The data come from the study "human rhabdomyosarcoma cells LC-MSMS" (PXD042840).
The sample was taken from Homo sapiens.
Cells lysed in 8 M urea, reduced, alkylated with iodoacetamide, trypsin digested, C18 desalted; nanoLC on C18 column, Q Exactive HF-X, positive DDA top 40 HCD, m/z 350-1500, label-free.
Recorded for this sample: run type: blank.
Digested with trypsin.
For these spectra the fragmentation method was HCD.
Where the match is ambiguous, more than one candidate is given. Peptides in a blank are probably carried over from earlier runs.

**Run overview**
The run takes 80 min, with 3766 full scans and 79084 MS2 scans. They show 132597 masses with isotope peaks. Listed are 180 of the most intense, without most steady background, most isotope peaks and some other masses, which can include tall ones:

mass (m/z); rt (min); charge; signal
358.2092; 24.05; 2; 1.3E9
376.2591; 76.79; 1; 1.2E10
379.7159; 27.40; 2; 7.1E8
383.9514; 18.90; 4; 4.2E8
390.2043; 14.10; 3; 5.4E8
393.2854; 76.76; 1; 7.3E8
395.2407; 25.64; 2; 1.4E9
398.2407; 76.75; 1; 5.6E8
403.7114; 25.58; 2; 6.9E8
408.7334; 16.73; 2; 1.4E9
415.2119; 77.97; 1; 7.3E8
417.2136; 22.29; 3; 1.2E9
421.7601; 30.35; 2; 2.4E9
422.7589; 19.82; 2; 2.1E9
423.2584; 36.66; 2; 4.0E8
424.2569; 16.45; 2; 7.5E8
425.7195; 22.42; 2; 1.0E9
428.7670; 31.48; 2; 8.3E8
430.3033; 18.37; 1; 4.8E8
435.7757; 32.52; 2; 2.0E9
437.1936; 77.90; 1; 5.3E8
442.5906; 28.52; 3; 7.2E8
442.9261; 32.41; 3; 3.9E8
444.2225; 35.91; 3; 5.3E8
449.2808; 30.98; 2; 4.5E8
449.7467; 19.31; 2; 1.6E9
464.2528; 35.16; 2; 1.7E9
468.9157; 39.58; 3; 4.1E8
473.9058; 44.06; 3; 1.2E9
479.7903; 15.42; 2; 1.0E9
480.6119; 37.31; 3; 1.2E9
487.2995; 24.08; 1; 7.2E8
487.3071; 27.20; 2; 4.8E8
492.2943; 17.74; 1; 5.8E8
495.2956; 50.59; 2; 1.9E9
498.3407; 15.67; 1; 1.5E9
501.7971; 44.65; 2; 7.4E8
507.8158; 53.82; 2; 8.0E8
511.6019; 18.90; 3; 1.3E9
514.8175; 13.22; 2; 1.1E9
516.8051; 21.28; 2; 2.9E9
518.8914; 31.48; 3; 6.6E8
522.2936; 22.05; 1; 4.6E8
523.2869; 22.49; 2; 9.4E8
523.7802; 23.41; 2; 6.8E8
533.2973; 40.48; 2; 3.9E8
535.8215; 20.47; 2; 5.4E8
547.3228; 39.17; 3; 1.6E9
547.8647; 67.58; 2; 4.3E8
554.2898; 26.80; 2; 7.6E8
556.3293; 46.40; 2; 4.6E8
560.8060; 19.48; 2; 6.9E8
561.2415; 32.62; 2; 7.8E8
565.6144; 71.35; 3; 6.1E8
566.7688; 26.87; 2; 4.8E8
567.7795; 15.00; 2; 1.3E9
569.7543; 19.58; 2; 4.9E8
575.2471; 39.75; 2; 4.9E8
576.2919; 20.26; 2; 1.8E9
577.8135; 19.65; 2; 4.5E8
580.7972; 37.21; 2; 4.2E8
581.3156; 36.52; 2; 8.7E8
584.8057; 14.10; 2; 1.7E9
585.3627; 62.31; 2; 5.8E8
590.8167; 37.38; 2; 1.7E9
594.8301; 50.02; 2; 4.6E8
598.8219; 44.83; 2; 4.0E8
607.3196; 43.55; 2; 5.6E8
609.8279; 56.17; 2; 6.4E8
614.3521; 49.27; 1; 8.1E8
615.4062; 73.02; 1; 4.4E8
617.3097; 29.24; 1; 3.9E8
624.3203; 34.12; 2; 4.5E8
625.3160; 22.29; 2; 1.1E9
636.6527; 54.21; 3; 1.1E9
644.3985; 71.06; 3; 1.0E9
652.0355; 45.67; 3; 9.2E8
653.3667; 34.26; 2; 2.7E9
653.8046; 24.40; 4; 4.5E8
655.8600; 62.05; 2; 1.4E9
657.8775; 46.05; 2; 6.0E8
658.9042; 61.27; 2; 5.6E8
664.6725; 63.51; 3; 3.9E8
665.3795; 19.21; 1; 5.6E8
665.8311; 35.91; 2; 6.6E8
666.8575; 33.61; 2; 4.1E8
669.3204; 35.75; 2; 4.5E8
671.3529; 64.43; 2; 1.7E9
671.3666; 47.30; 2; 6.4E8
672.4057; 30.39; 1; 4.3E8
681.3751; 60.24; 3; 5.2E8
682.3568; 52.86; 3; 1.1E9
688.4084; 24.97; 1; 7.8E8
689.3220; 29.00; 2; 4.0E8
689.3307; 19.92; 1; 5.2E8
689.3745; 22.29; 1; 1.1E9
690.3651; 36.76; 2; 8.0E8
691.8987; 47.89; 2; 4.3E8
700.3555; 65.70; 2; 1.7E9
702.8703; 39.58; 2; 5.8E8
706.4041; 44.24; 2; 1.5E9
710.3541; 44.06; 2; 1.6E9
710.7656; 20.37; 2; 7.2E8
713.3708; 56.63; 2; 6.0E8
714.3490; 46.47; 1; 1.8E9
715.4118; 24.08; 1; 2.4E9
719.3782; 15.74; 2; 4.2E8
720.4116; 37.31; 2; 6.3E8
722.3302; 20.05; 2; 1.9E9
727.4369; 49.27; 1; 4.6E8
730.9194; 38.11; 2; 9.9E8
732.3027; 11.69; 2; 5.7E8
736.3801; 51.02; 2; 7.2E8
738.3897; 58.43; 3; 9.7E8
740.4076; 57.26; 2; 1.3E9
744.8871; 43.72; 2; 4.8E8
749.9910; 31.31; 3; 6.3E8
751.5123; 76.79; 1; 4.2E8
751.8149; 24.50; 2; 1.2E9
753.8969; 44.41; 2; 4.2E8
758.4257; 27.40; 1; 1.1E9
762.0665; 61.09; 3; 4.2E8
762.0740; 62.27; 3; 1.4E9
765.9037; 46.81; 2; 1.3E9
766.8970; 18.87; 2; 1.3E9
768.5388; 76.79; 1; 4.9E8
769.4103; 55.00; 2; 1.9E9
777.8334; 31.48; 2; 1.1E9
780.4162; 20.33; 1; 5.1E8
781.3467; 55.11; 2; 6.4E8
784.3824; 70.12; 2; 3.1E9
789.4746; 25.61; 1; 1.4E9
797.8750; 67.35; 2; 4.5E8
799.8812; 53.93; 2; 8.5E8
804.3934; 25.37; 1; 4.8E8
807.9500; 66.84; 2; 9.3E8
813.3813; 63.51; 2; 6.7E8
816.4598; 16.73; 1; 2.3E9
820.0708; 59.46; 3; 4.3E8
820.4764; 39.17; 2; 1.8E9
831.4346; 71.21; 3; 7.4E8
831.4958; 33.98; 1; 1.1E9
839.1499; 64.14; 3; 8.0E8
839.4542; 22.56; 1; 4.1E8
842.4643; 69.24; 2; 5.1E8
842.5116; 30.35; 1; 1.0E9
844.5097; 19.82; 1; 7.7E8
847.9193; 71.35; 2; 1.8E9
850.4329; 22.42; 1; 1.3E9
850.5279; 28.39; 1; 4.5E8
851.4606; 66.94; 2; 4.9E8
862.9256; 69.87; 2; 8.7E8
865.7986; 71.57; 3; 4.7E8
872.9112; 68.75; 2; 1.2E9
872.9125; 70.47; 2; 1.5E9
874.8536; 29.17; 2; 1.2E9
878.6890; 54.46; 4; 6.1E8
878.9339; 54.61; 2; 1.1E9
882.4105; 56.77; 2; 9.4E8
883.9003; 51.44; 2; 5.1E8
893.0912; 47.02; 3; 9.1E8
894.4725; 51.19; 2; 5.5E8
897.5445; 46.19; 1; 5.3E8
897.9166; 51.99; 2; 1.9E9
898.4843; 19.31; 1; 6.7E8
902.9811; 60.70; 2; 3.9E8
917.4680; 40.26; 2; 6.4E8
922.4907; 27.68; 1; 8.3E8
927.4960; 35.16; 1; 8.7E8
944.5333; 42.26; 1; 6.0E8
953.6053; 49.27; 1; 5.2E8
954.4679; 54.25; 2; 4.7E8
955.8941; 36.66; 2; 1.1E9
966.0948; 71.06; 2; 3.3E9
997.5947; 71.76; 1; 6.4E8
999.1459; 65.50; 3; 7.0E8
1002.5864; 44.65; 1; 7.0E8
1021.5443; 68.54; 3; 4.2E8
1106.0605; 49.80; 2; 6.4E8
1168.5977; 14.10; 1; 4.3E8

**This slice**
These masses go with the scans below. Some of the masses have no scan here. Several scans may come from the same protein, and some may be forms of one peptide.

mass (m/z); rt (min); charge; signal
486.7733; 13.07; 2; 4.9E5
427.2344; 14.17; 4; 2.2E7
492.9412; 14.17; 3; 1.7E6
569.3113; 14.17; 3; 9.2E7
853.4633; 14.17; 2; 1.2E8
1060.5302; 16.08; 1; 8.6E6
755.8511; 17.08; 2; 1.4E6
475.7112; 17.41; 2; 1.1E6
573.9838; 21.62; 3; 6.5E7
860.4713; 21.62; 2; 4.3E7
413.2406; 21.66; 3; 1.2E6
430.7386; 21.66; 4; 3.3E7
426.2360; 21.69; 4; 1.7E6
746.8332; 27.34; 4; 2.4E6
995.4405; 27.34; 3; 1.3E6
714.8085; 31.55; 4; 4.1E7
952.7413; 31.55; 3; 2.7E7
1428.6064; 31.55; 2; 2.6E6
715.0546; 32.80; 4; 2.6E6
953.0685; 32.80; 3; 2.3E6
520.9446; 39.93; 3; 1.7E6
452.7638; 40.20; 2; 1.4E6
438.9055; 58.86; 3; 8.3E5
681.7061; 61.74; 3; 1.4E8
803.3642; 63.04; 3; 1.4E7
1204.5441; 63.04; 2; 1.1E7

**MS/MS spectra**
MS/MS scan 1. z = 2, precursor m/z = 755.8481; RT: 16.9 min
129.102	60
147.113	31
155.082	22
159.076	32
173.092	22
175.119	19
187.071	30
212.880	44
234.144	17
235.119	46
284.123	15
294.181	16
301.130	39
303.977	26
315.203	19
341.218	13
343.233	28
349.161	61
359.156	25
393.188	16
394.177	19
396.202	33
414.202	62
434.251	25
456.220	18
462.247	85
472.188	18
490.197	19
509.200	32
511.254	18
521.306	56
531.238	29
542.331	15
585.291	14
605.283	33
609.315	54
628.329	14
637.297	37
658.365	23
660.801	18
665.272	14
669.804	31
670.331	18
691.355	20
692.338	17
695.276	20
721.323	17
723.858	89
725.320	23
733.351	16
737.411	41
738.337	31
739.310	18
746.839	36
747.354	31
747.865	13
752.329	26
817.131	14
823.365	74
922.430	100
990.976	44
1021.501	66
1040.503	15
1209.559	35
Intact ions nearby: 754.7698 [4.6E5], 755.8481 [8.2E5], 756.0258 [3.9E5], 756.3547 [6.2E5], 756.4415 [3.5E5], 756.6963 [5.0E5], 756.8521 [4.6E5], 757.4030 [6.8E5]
Putative IDs:
1. ATEGMVVADKN(deam)C(cam)SK - near certain
Protein: Proteasome subunit beta type-7 (PSMB7, Q99436)
Peak assignments:
m/z 147.113: y1+ +K
m/z 234.144: y2+ +S
m/z 394.177: y3+ +C(cam)
m/z 509.200: y4+ +N(deam)
m/z 637.297: y5+ +K
m/z 752.329: y6+ +D
m/z 823.365: y7+ +A
m/z 922.430: y8+ +V
m/z 1021.501: y9+ +V
m/z 511.254: y9++
m/z 1209.559: y11+ +GM
m/z 605.283: y11++
m/z 669.804: y12++ +E
m/z 173.092: b2+ +AT
m/z 359.156: b4+ +EG
m/z 490.197: b5+ +M
m/z 129.102: y1-H2O+
m/z 660.801: y12-H2O++
m/z 155.082: b2-H2O+
m/z 284.123: b3-H2O+
m/z 472.188: b5-H2O+
m/z 670.331: b7-H2O+
m/z 746.839: precursor-H2O++

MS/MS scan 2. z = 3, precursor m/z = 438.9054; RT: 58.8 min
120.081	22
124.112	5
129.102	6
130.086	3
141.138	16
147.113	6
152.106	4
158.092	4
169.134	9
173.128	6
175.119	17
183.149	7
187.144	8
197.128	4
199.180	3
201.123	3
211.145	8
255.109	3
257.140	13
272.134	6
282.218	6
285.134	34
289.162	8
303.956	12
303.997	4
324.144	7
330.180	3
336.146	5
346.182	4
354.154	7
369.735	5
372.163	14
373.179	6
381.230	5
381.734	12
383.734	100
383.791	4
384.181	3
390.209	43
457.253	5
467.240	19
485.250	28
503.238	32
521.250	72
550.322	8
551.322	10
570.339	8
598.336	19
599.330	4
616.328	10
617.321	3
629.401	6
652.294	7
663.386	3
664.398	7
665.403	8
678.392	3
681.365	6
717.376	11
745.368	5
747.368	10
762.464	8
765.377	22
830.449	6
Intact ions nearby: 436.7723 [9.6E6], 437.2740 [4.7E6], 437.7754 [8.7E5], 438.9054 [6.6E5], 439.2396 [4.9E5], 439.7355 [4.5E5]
Putative IDs:
1. HFSLLT(-h2o)IMTNR - likely
Protein: Vitamin D-binding protein (GC, Q3MHN5, Bos taurus), a common contaminant, if the peptide is right
Peak assignments:
m/z 175.119: y1+ +R
m/z 289.162: y2+ +N
m/z 390.209: y3+ +T
m/z 521.250: y4+ +M
m/z 717.376: y6+ +T(-h2o)I
m/z 830.449: y7+ +L
m/z 285.134: b2+ +HF
m/z 372.163: b3+ +S
m/z 485.250: b4+ +L
m/z 598.336: b5+ +L
m/z 681.365: b6+ +T(-h2o)
m/z 158.092: y1-NH3+
m/z 272.134: y2-NH3+
m/z 373.179: y3-NH3+
m/z 503.238: y4-H2O+
m/z 616.328: y5-H2O+
m/z 354.154: b3-H2O+
m/z 467.240: b4-H2O+
m/z 257.140: a2+
m/z 457.253: a4+
m/z 570.339: a5+
m/z 169.134: int(LT(-h2o)-CO)
m/z 173.128: int(SL-CO)
m/z 197.128: int(LT(-h2o))
m/z 201.123: int(SL)
m/z 346.182: int(IMT)
m/z 120.081: imm(F)

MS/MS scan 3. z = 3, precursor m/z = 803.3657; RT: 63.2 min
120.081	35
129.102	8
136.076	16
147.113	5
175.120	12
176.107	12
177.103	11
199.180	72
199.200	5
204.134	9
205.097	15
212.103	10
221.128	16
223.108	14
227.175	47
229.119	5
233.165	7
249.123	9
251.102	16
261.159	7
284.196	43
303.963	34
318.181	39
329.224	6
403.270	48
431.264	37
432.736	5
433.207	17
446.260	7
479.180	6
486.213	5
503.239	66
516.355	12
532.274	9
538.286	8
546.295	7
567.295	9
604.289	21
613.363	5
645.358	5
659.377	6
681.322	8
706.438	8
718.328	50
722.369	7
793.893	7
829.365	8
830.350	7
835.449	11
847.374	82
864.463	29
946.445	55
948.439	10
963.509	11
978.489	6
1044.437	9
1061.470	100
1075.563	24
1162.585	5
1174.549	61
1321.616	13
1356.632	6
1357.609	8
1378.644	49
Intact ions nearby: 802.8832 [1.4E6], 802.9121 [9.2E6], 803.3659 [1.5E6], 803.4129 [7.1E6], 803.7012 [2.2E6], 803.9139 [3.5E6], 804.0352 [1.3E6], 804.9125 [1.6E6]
Putative IDs:
1. SYLSMVGSC(cam)C(cam)TSPNPTVC(cam)FLK - very likely
Protein: Vitamin D-binding protein (GC, Q3MHN5, Bos taurus), a common contaminant
Peak assignments:
m/z 147.113: y1+ +K
m/z 204.134: y3++ +FL
m/z 567.295: y4+ +C(cam)
m/z 864.463: y7+ +PTV
m/z 432.736: y7++
m/z 978.489: y8+ +N
m/z 1075.563: y9+ +P
m/z 538.286: y9++
m/z 1162.585: y10+ +S
m/z 251.102: b2+ +SY
m/z 681.322: b6+
m/z 129.102: y1-H2O+
m/z 433.207: b4-H2O+
m/z 223.108: a2+
m/z 120.081: imm(F)
m/z 136.076: imm(Y)
Apparently also in the isolation window: LLGFLDVENTPC(cam)AR (2+), giving y1+ 175.120, b2+ 227.175, b3+ 284.196, b4+ 431.264, y4+ 503.239, y5+ 604.289, b6+ 659.377, y6+ 718.328, y7+ 847.374, y8+ 946.445, y9+ 1061.470, y10+ 1174.549, y11+ 1321.616, y12+ 1378.644

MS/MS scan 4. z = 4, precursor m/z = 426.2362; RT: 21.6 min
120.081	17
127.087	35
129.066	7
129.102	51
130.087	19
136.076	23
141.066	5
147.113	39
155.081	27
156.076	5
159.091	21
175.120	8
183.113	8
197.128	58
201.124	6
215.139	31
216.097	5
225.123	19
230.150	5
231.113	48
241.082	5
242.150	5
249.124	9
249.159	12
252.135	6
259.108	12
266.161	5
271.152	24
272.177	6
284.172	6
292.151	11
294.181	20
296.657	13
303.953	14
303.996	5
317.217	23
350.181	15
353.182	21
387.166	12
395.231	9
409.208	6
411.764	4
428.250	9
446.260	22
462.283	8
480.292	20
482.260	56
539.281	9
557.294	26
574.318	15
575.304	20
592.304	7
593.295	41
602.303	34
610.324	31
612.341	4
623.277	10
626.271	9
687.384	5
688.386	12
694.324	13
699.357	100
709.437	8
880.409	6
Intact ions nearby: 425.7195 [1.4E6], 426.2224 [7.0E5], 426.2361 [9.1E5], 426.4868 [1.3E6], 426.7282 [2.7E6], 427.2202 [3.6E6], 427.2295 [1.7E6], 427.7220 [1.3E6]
Putative IDs:
1. RNPDT(-h2o)QWITKPVHK - long shot
2. RNPD(-h2o)TQWITKPVHK - long shot
Protein: Large ribosomal subunit protein eL15 (RPL15, P61313), if the peptide is right
Peak assignments (best match):
m/z 147.113: y1+ +K
m/z 284.172: y2+ +H
m/z 480.292: y4+ +PV
m/z 709.437: y6+ +TK
m/z 411.764: y7++ +I
m/z 271.152: b2+ +RN
m/z 694.324: b6+
m/z 880.409: b7+ +W
m/z 129.102: y1-H2O+
m/z 130.087: y1-NH3+
m/z 266.161: y2-H2O+
m/z 462.283: y4-H2O+
m/z 159.091: imm(W)

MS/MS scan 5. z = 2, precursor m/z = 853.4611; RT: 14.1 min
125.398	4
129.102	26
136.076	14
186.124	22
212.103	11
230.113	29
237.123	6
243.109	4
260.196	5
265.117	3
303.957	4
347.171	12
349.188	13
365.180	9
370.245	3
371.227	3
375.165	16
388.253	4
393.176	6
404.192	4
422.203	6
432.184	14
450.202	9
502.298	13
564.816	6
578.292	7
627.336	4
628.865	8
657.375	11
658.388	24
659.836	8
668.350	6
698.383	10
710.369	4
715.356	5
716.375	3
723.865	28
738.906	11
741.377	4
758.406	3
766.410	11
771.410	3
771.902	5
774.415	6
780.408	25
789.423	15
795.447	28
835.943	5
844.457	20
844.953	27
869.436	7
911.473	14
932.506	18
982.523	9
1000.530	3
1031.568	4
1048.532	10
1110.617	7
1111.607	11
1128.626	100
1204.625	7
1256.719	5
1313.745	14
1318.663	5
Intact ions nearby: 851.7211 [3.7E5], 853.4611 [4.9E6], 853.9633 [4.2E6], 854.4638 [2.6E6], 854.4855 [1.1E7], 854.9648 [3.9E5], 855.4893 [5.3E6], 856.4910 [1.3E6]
Putative IDs:
1. GATYGKPVHHGVNQLK - near certain
Protein: Large ribosomal subunit protein eL15 (RPL15, P61313)
Peak assignments:
m/z 260.196: y2+ +LK
m/z 388.253: y3+ +Q
m/z 502.298: y4+ +N
m/z 658.388: y6+ +GV
m/z 795.447: y7+ +H
m/z 932.506: y8+ +H
m/z 1031.568: y9+ +V
m/z 1128.626: y10+ +P
m/z 564.816: y10++
m/z 1256.719: y11+ +K
m/z 628.865: y11++
m/z 1313.745: y12+ +G
m/z 657.375: y12++
m/z 738.906: y13++ +Y
m/z 789.423: y14++ +T
m/z 230.113: b3+ +GAT
m/z 393.176: b4+ +Y
m/z 450.202: b5+ +G
m/z 578.292: b6+ +K
m/z 774.415: b8+ +PV
m/z 911.473: b9+ +H
m/z 1048.532: b10+ +H
m/z 1204.625: b12+ +GV
m/z 1318.663: b13+ +N
m/z 659.836: b13++
m/z 723.865: b14++ +Q
m/z 780.408: b15++ +L
m/z 129.102: y1-H2O+
m/z 370.245: y3-H2O+
m/z 371.227: y3-NH3+
m/z 1111.607: y10-NH3+
m/z 212.103: b3-H2O+
m/z 375.165: b4-H2O+
m/z 432.184: b5-H2O+
m/z 715.356: b14-NH3++
m/z 365.180: a4+
m/z 422.203: a5+
m/z 844.457: precursor-H2O++
m/z 844.953: precursor-NH3++
m/z 186.124: int(GK)
m/z 237.123: int(TY-CO)
m/z 243.109: int(NQ)
m/z 265.117: int(TY)
m/z 349.188: int(YGK)
m/z 627.336: int(PVHHGV)
m/z 136.076: imm(Y)

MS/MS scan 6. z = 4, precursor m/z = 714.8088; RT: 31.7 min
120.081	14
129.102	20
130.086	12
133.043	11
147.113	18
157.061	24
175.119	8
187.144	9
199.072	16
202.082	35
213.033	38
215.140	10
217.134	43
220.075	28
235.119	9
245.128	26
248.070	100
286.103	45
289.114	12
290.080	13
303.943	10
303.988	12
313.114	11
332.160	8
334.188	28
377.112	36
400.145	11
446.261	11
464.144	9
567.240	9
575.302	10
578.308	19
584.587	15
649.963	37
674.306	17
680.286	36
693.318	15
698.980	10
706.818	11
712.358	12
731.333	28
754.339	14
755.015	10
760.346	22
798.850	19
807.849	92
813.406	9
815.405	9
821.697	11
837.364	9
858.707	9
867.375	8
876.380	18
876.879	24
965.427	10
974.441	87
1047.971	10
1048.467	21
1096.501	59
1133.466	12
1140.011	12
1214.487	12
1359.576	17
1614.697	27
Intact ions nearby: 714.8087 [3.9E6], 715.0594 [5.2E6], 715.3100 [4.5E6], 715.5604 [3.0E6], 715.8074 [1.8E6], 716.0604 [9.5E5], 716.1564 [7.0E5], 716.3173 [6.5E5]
Putative IDs:
1. SC(cam)ESNSPFPVHPGTPEC(cam)C(cam)THEGLEK - near certain
Protein: Vitamin D-binding protein (GC, Q3MHN5, Bos taurus), a common contaminant
Peak assignments:
m/z 147.113: y1+ +K
m/z 446.261: y4+ +GLE
m/z 575.302: y5+ +E
m/z 712.358: y6+ +H
m/z 813.406: y7+ +T
m/z 1133.466: y9+ +C(cam)C(cam)
m/z 567.240: y9++
m/z 1359.576: y11+ +PE
m/z 680.286: y11++
m/z 1614.697: y14+ +PGT
m/z 807.849: y14++
m/z 876.380: y15++ +H
m/z 584.587: y15+++
m/z 974.441: y17++ +PV
m/z 649.963: y17+++
m/z 1047.971: y18++ +F
m/z 698.980: y18+++
m/z 1096.501: y19++ +P
m/z 731.333: y19+++
m/z 1140.011: y20++ +S
m/z 760.346: y20+++
m/z 248.070: b2+ +SC(cam)
m/z 377.112: b3+ +E
m/z 464.144: b4+ +S
m/z 129.102: y1-H2O+
m/z 130.086: y1-NH3+
m/z 798.850: y14-H2O++
m/z 867.375: y15-H2O++
m/z 965.427: y17-H2O++
m/z 220.075: a2+
m/z 202.082: int(SN)
m/z 217.134: int(PF-CO)
m/z 235.119: int(HP)
m/z 245.128: int(PF)
m/z 289.114: int(SNS)
m/z 290.080: int(C(cam)E)
m/z 332.160: int(SPF)
m/z 334.188: int(PVH)
m/z 578.308: int(PFPVH)
m/z 120.081: imm(F)
m/z 133.043: imm(C(cam))
m/z 876.879: y15++ 13C
m/z 1048.467: y18++ 13C

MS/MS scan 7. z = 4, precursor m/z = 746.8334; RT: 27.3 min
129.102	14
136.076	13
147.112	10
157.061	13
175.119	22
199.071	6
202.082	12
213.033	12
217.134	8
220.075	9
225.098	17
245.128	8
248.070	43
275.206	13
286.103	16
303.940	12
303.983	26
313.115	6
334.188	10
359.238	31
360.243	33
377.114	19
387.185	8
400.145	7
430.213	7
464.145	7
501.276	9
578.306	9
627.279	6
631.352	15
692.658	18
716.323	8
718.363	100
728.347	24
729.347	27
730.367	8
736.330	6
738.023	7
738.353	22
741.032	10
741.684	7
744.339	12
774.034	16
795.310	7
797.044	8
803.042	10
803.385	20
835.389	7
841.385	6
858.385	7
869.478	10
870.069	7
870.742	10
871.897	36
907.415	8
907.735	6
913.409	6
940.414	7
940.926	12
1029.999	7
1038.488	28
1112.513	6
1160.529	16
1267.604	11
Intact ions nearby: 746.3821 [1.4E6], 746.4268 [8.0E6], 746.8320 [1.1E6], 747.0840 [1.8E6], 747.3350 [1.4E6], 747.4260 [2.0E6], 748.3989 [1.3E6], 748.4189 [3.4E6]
Against scan 6, the neutral mass is about 128.10 Da heavier. Shared peaks include that scan's b2+, b3+, b4+ and y1+. Moved by the same mass, divided by the ion's charge: that scan's y11++ to 744.339 (y12++ here), y14++ to 871.897 (y15++ here), y15++ to 940.414 (y16++ here), y15+++ to 627.279 (y16+++ here), y17++ to 1038.488 (y18++ here).
Putative IDs:
1. SC(cam)ESNSPFPVHPGTPEC(cam)C(cam)THEGLEKK - very likely
Protein: Vitamin D-binding protein (GC, Q3MHN5, Bos taurus), a common contaminant
Peak assignments:
m/z 147.112: y1+ +K
m/z 275.206: y2+ +K
m/z 744.339: y12++
m/z 871.897: y15++ +PGT
m/z 940.414: y16++ +H
m/z 627.279: y16+++
m/z 1038.488: y18++ +PV
m/z 692.658: y18+++
m/z 741.684: y19+++ +F
m/z 1160.529: y20++ +P
m/z 774.034: y20+++
m/z 803.042: y21+++ +S
m/z 870.069: y23+++ +SN
m/z 248.070: b2+ +SC(cam)
m/z 377.114: b3+ +E
m/z 464.145: b4+ +S
m/z 129.102: y1-H2O+
m/z 220.075: a2+
m/z 334.188: int(PVH)
m/z 578.306: int(PFPVH)

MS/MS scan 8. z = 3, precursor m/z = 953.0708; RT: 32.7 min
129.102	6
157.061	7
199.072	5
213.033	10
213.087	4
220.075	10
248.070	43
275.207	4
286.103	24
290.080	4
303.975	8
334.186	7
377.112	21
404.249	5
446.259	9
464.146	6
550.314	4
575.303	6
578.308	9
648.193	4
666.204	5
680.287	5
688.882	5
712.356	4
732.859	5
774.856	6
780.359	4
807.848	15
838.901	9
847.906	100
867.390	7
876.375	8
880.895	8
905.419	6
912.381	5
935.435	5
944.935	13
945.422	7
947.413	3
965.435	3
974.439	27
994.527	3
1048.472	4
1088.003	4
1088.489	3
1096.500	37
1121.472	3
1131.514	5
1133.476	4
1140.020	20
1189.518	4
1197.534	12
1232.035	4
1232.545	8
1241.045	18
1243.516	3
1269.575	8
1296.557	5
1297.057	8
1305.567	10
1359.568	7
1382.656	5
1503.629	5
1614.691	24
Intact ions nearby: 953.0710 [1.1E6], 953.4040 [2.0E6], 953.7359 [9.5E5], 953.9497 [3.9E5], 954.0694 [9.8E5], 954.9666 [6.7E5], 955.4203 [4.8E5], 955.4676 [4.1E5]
Against scan 6, the neutral mass is about 0.98 Da heavier. Shared peaks include that scan's y11+, y11++, y14+, y14++, y15++, y17++, y19++ and y20++.
Putative IDs:
1. SC(cam)ESN(deam)SPFPVHPGTPEC(cam)C(cam)THEGLEK - near certain
Protein: Vitamin D-binding protein (GC, Q3MHN5, Bos taurus), a common contaminant
Peak assignments:
m/z 446.259: y4+
m/z 575.303: y5+ +E
m/z 712.356: y6+ +H
m/z 1133.476: y9+ +C(cam)C(cam)T
m/z 1359.568: y11+ +PE
m/z 680.287: y11++
m/z 1614.691: y14+ +PGT
m/z 807.848: y14++
m/z 876.375: y15++ +H
m/z 974.439: y17++ +PV
m/z 1096.500: y19++ +PF
m/z 1140.020: y20++ +S
m/z 1197.534: y21++ +N(deam)
m/z 1241.045: y22++ +S
m/z 1305.567: y23++ +E
m/z 248.070: b2+ +SC(cam)
m/z 377.112: b3+ +E
m/z 464.146: b4+ +S
m/z 666.204: b6+ +N(deam)S
m/z 1243.516: b11+
m/z 129.102: y1-H2O+
m/z 965.435: y17-H2O++
m/z 1232.035: y22-H2O++
m/z 1296.557: y23-H2O++
m/z 1297.057: y23-NH3++
m/z 648.193: b6-H2O+
m/z 220.075: a2+
m/z 290.080: int(C(cam)E)
m/z 334.186: int(PVH)
m/z 578.308: int(PFPVH)
m/z 1232.545: y22-H2O++ 13C

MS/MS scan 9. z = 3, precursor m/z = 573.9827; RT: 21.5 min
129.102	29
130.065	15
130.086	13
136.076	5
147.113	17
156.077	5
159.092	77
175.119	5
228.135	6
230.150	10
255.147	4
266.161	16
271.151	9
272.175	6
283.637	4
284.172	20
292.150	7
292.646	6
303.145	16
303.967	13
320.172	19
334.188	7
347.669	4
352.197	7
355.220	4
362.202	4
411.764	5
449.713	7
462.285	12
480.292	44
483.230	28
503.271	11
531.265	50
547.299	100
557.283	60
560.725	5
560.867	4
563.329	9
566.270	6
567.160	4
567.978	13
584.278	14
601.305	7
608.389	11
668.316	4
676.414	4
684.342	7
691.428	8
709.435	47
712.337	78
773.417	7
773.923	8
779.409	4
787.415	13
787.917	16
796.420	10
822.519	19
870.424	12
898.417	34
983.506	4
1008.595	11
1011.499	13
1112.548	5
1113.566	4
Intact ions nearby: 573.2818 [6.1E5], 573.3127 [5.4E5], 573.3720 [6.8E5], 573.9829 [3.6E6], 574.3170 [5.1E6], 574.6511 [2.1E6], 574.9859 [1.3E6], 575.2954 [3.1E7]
Putative IDs:
1. RNPDTQWITKPVHK - near certain
Protein: Large ribosomal subunit protein eL15 (RPL15, P61313)
Peak assignments:
m/z 147.113: y1+ +K
m/z 284.172: y2+ +H
m/z 480.292: y4+ +PV
m/z 608.389: y5+ +K
m/z 709.435: y6+ +T
m/z 355.220: y6++
m/z 822.519: y7+ +I
m/z 411.764: y7++
m/z 1008.595: y8+ +W
m/z 271.151: b2+ +RN
m/z 483.230: b4+ +PD
m/z 584.278: b5+ +T
m/z 292.646: b5++
m/z 712.337: b6+ +Q
m/z 898.417: b7+ +W
m/z 449.713: b7++
m/z 1011.499: b8+ +I
m/z 1112.548: b9+ +T
m/z 787.415: b13++
m/z 129.102: y1-H2O+
m/z 130.086: y1-NH3+
m/z 266.161: y2-H2O+
m/z 462.285: y4-H2O+
m/z 691.428: y6-H2O+
m/z 773.417: y13-H2O++
m/z 566.270: b5-H2O+
m/z 283.637: b5-H2O++
m/z 347.669: b6-H2O++
m/z 684.342: a6+
m/z 870.424: a7+
m/z 983.506: a8+
m/z 567.978: precursor-H2O+++
m/z 230.150: int(TK)
m/z 334.188: int(PVH)
m/z 159.092: imm(W)
m/z 773.923: y13-H2O++ 13C
m/z 787.917: b13++ 13C

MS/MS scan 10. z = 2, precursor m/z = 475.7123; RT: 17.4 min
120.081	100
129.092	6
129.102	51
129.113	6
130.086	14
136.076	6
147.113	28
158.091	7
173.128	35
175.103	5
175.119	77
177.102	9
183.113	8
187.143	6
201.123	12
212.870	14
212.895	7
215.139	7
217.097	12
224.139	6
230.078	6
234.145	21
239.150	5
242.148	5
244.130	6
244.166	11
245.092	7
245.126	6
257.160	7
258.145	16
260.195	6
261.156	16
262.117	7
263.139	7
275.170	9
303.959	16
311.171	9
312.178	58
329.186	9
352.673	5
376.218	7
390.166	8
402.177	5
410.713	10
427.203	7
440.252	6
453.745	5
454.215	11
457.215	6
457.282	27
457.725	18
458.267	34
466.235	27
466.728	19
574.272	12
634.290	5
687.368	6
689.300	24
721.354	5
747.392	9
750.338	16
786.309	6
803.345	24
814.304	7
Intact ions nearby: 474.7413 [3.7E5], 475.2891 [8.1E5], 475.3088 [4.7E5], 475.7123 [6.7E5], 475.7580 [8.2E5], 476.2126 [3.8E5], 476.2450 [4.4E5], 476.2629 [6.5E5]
Putative IDs:
1. FNDFDHR - near certain
Protein: SAFB-like transcription modulator (SLTM, Q9NWH9)
Peak assignments:
m/z 175.119: y1+ +R
m/z 312.178: y2+ +H
m/z 427.203: y3+ +D
m/z 574.272: y4+ +F
m/z 689.300: y5+ +D
m/z 803.345: y6+ +N
m/z 402.177: y6++
m/z 262.117: b2+ +FN
m/z 158.091: y1-NH3+
m/z 786.309: y6-NH3+
m/z 245.092: b2-NH3+
m/z 120.081: imm(F)
m/z 129.113: imm(R)

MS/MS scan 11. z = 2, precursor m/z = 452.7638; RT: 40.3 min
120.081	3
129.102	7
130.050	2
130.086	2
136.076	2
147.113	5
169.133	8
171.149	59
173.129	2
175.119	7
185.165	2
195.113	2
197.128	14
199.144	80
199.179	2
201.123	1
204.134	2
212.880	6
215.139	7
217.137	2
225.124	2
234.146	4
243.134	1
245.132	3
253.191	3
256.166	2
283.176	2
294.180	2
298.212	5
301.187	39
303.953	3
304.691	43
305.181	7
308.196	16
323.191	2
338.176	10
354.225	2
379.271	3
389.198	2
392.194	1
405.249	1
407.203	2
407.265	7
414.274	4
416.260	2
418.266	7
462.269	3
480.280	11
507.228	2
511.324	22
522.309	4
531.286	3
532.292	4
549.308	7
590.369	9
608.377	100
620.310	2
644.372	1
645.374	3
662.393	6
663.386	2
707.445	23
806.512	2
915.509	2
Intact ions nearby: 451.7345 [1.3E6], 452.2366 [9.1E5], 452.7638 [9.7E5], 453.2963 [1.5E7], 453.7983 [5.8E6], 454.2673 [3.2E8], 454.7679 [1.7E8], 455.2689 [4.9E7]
Putative IDs:
1. EILMIASK - very likely
Protein: Protein SPT2 homolog (SPTY2D1, Q68D10)
Peak assignments:
m/z 147.113: y1+ +K
m/z 234.146: y2+ +S
m/z 305.181: y3+ +A
m/z 418.266: y4+ +I
m/z 549.308: y5+ +M
m/z 662.393: y6+ +L
m/z 243.134: b2+ +EI
m/z 129.102: y1-H2O+
m/z 130.086: y1-NH3+
m/z 201.123: y4-NH3++
m/z 225.124: b2-H2O+
m/z 215.139: a2+
Apparently also in the isolation window: VVVPPLPGK (2+), giving b2+ 199.144, y2+ 204.134, b3+ 298.212, y3+ 301.187, y4+ 414.274, y5+ 511.324, y6+ 608.377, y7+ 707.445, y8+ 806.512

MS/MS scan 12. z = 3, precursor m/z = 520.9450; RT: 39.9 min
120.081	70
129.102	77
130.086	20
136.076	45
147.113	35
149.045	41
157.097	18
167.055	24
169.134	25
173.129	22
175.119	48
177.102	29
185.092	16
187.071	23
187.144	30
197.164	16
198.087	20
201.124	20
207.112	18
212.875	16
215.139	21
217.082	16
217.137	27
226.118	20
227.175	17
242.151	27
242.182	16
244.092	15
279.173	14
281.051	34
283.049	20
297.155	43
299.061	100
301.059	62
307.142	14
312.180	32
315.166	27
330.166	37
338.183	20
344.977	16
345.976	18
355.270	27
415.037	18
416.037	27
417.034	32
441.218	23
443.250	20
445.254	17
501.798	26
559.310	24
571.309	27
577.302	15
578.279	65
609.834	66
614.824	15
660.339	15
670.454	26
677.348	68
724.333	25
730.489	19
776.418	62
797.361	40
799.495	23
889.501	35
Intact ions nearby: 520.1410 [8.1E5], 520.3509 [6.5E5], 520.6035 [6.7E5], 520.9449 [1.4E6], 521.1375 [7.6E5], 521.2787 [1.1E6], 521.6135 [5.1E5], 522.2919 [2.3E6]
Putative IDs: no reliable match

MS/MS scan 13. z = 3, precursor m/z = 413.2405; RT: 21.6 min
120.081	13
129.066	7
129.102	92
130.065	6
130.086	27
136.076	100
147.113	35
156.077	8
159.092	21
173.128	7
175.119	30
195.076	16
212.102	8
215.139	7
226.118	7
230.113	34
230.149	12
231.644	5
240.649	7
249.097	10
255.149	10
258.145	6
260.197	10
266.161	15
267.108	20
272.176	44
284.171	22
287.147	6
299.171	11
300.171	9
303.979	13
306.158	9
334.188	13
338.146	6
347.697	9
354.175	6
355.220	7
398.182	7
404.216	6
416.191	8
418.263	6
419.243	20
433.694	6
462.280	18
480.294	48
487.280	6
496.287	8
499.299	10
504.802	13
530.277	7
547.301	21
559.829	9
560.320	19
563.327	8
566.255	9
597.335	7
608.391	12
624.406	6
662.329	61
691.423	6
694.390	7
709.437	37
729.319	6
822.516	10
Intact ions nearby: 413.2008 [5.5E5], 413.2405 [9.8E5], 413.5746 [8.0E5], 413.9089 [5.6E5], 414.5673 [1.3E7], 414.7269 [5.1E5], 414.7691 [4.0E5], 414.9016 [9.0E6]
Relative to scan 9, the neutral mass is about 482.23 Da lighter. Recurring here: that scan's y1+, y2+, y4+, y5+, y6+, y6++ and y7+. Moved by the same mass: that scan's b6+ to 230.113 (b2+ here), b7+ to 416.191 (b3+ here).
Putative IDs:
1. TQWITKPVHK - near certain
Protein: Large ribosomal subunit protein eL15 (RPL15, P61313)
Peak assignments:
m/z 147.113: y1+ +K
m/z 284.171: y2+ +H
m/z 480.294: y4+ +PV
m/z 240.649: y4++
m/z 608.391: y5+ +K
m/z 709.437: y6+ +T
m/z 355.220: y6++
m/z 822.516: y7+ +I
m/z 504.802: y8++ +W
m/z 230.113: b2+ +TQ
m/z 416.191: b3+ +W
m/z 129.102: y1-H2O+
m/z 130.086: y1-NH3+
m/z 266.161: y2-H2O+
m/z 462.280: y4-H2O+
m/z 691.423: y6-H2O+
m/z 496.287: y8-NH3++
m/z 559.829: y9-H2O++
m/z 560.320: y9-NH3++
m/z 212.102: b2-H2O+
m/z 398.182: b3-H2O+
m/z 334.188: int(PVH)
m/z 159.092: imm(W)

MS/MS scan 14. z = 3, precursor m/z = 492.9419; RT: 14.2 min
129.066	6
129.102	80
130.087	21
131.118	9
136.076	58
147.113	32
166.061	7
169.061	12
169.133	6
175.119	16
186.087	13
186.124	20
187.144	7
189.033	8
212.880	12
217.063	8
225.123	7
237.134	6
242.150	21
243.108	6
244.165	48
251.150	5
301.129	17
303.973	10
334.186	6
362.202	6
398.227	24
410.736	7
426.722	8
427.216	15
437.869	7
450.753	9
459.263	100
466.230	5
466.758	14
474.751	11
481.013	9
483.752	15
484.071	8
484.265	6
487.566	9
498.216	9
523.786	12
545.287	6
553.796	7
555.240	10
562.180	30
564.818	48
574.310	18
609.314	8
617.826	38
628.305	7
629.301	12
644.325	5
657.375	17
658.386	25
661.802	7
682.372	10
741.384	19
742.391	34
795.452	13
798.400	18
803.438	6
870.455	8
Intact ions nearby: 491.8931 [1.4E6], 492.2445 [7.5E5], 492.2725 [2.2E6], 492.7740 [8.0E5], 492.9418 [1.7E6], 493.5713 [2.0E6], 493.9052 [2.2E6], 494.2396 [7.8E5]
Relative to scan 5, the neutral mass is about 229.10 Da lighter. The two peak together, so the shorter may have broken off the longer in the ion source. Shared peaks include that scan's y6+, y7+, y10++ and y12++. Moved by the same mass, divided by the ion's charge: scan 5's b9+ to 682.372 (b6+ here), b13++ to 545.287 (b10++ here), b14++ to 609.314 (b11++ here).
Putative IDs:
1. YGKPVHHGVNQLK - near certain
Protein: Large ribosomal subunit protein eL15 (RPL15, P61313)
Peak assignments:
m/z 147.113: y1+ +K
m/z 658.386: y6+
m/z 795.452: y7+ +H
m/z 398.227: y7++
m/z 466.758: y8++ +H
m/z 564.818: y10++ +PV
m/z 657.375: y12++ +GK
m/z 682.372: b6+
m/z 545.287: b10++
m/z 609.314: b11++ +Q
m/z 129.102: y1-H2O+
m/z 130.087: y1-NH3+
m/z 334.186: int(PVH)
m/z 136.076: imm(Y)

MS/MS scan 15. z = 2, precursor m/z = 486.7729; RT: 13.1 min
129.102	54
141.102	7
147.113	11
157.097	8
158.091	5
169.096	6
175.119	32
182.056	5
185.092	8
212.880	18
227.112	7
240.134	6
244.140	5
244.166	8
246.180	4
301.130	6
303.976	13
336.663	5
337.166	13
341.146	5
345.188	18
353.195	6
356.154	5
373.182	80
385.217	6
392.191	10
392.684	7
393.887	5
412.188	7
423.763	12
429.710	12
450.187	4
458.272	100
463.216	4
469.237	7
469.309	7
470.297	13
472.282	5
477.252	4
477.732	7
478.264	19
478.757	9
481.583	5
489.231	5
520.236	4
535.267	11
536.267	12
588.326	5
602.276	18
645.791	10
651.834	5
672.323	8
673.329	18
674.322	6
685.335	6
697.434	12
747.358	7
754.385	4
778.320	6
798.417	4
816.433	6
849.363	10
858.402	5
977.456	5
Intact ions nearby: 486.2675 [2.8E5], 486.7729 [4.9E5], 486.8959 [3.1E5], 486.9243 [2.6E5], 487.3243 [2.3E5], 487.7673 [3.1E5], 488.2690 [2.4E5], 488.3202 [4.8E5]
Putative IDs:
1. RVEHYIR - very likely
Protein: Hyaluronidase-2 (HYAL2, Q12891)
Peak assignments:
m/z 175.119: y1+ +R
m/z 588.326: y4+ +HYI
m/z 816.433: y6+ +VE
m/z 385.217: b3+ +RVE
m/z 685.335: b5+ +HY
m/z 798.417: b6+ +I
m/z 158.091: y1-NH3+
m/z 478.264: precursor-NH3++

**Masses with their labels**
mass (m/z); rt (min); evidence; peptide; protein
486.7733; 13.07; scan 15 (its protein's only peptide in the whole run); RVEHYIR; HYAL2 (rests on one peptide)
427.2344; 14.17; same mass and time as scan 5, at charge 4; GATYGKPVHHGVNQLK; RPL15
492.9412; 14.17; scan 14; YGKPVHHGVNQLK; RPL15
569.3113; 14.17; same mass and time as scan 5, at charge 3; GATYGKPVHHGVNQLK; RPL15
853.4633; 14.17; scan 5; GATYGKPVHHGVNQLK; RPL15
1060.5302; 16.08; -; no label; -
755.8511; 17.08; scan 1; ATEGMVVADKN(deam)C(cam)SK; PSMB7
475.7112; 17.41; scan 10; FNDFDHR; SLTM
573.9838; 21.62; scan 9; RNPDTQWITKPVHK; RPL15
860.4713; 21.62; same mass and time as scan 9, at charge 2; RNPDTQWITKPVHK; RPL15
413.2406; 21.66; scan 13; TQWITKPVHK; RPL15
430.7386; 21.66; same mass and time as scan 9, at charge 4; RNPDTQWITKPVHK; RPL15
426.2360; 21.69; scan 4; RNPDT(-h2o)QWITKPVHK (only a guess); RPL15, if the peptide is right
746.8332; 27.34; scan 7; SC(cam)ESNSPFPVHPGTPEC(cam)C(cam)THEGLEKK; GC of Bos taurus, a contaminant
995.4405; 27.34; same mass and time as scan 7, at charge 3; SC(cam)ESNSPFPVHPGTPEC(cam)C(cam)THEGLEKK; GC of Bos taurus, a contaminant
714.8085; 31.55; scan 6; SC(cam)ESNSPFPVHPGTPEC(cam)C(cam)THEGLEK; GC of Bos taurus, a contaminant
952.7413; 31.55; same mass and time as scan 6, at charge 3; SC(cam)ESNSPFPVHPGTPEC(cam)C(cam)THEGLEK; GC of Bos taurus, a contaminant
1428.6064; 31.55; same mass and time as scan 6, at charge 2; SC(cam)ESNSPFPVHPGTPEC(cam)C(cam)THEGLEK; GC of Bos taurus, a contaminant
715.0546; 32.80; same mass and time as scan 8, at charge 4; SC(cam)ESN(deam)SPFPVHPGTPEC(cam)C(cam)THEGLEK; GC of Bos taurus, a contaminant
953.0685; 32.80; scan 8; SC(cam)ESN(deam)SPFPVHPGTPEC(cam)C(cam)THEGLEK; GC of Bos taurus, a contaminant
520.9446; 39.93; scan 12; no label; -
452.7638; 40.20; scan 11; EILMIASK; SPTY2D1
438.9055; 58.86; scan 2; HFSLLT(-h2o)IMTNR (uncertain); GC of Bos taurus, a contaminant, if the peptide is right
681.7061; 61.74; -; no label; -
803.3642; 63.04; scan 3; SYLSMVGSC(cam)C(cam)TSPNPTVC(cam)FLK; GC of Bos taurus, a contaminant
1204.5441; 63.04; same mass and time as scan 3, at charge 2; SYLSMVGSC(cam)C(cam)TSPNPTVC(cam)FLK; GC of Bos taurus, a contaminant

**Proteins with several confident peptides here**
- Scans 3, 6, 7 and 8: 3 peptides of Vitamin D-binding protein (GC, Q3MHN5, Bos taurus), a common contaminant. These scans cover residues 95-120 and 181-201 of its 474 residues. Scan 2 may belong here too.
- Scans 5, 9, 13 and 14: 4 peptides of Large ribosomal subunit protein eL15 (RPL15, P61313). These scans cover residues 78-93 and 144-157 of its 204 residues. Scan 4 may belong here too.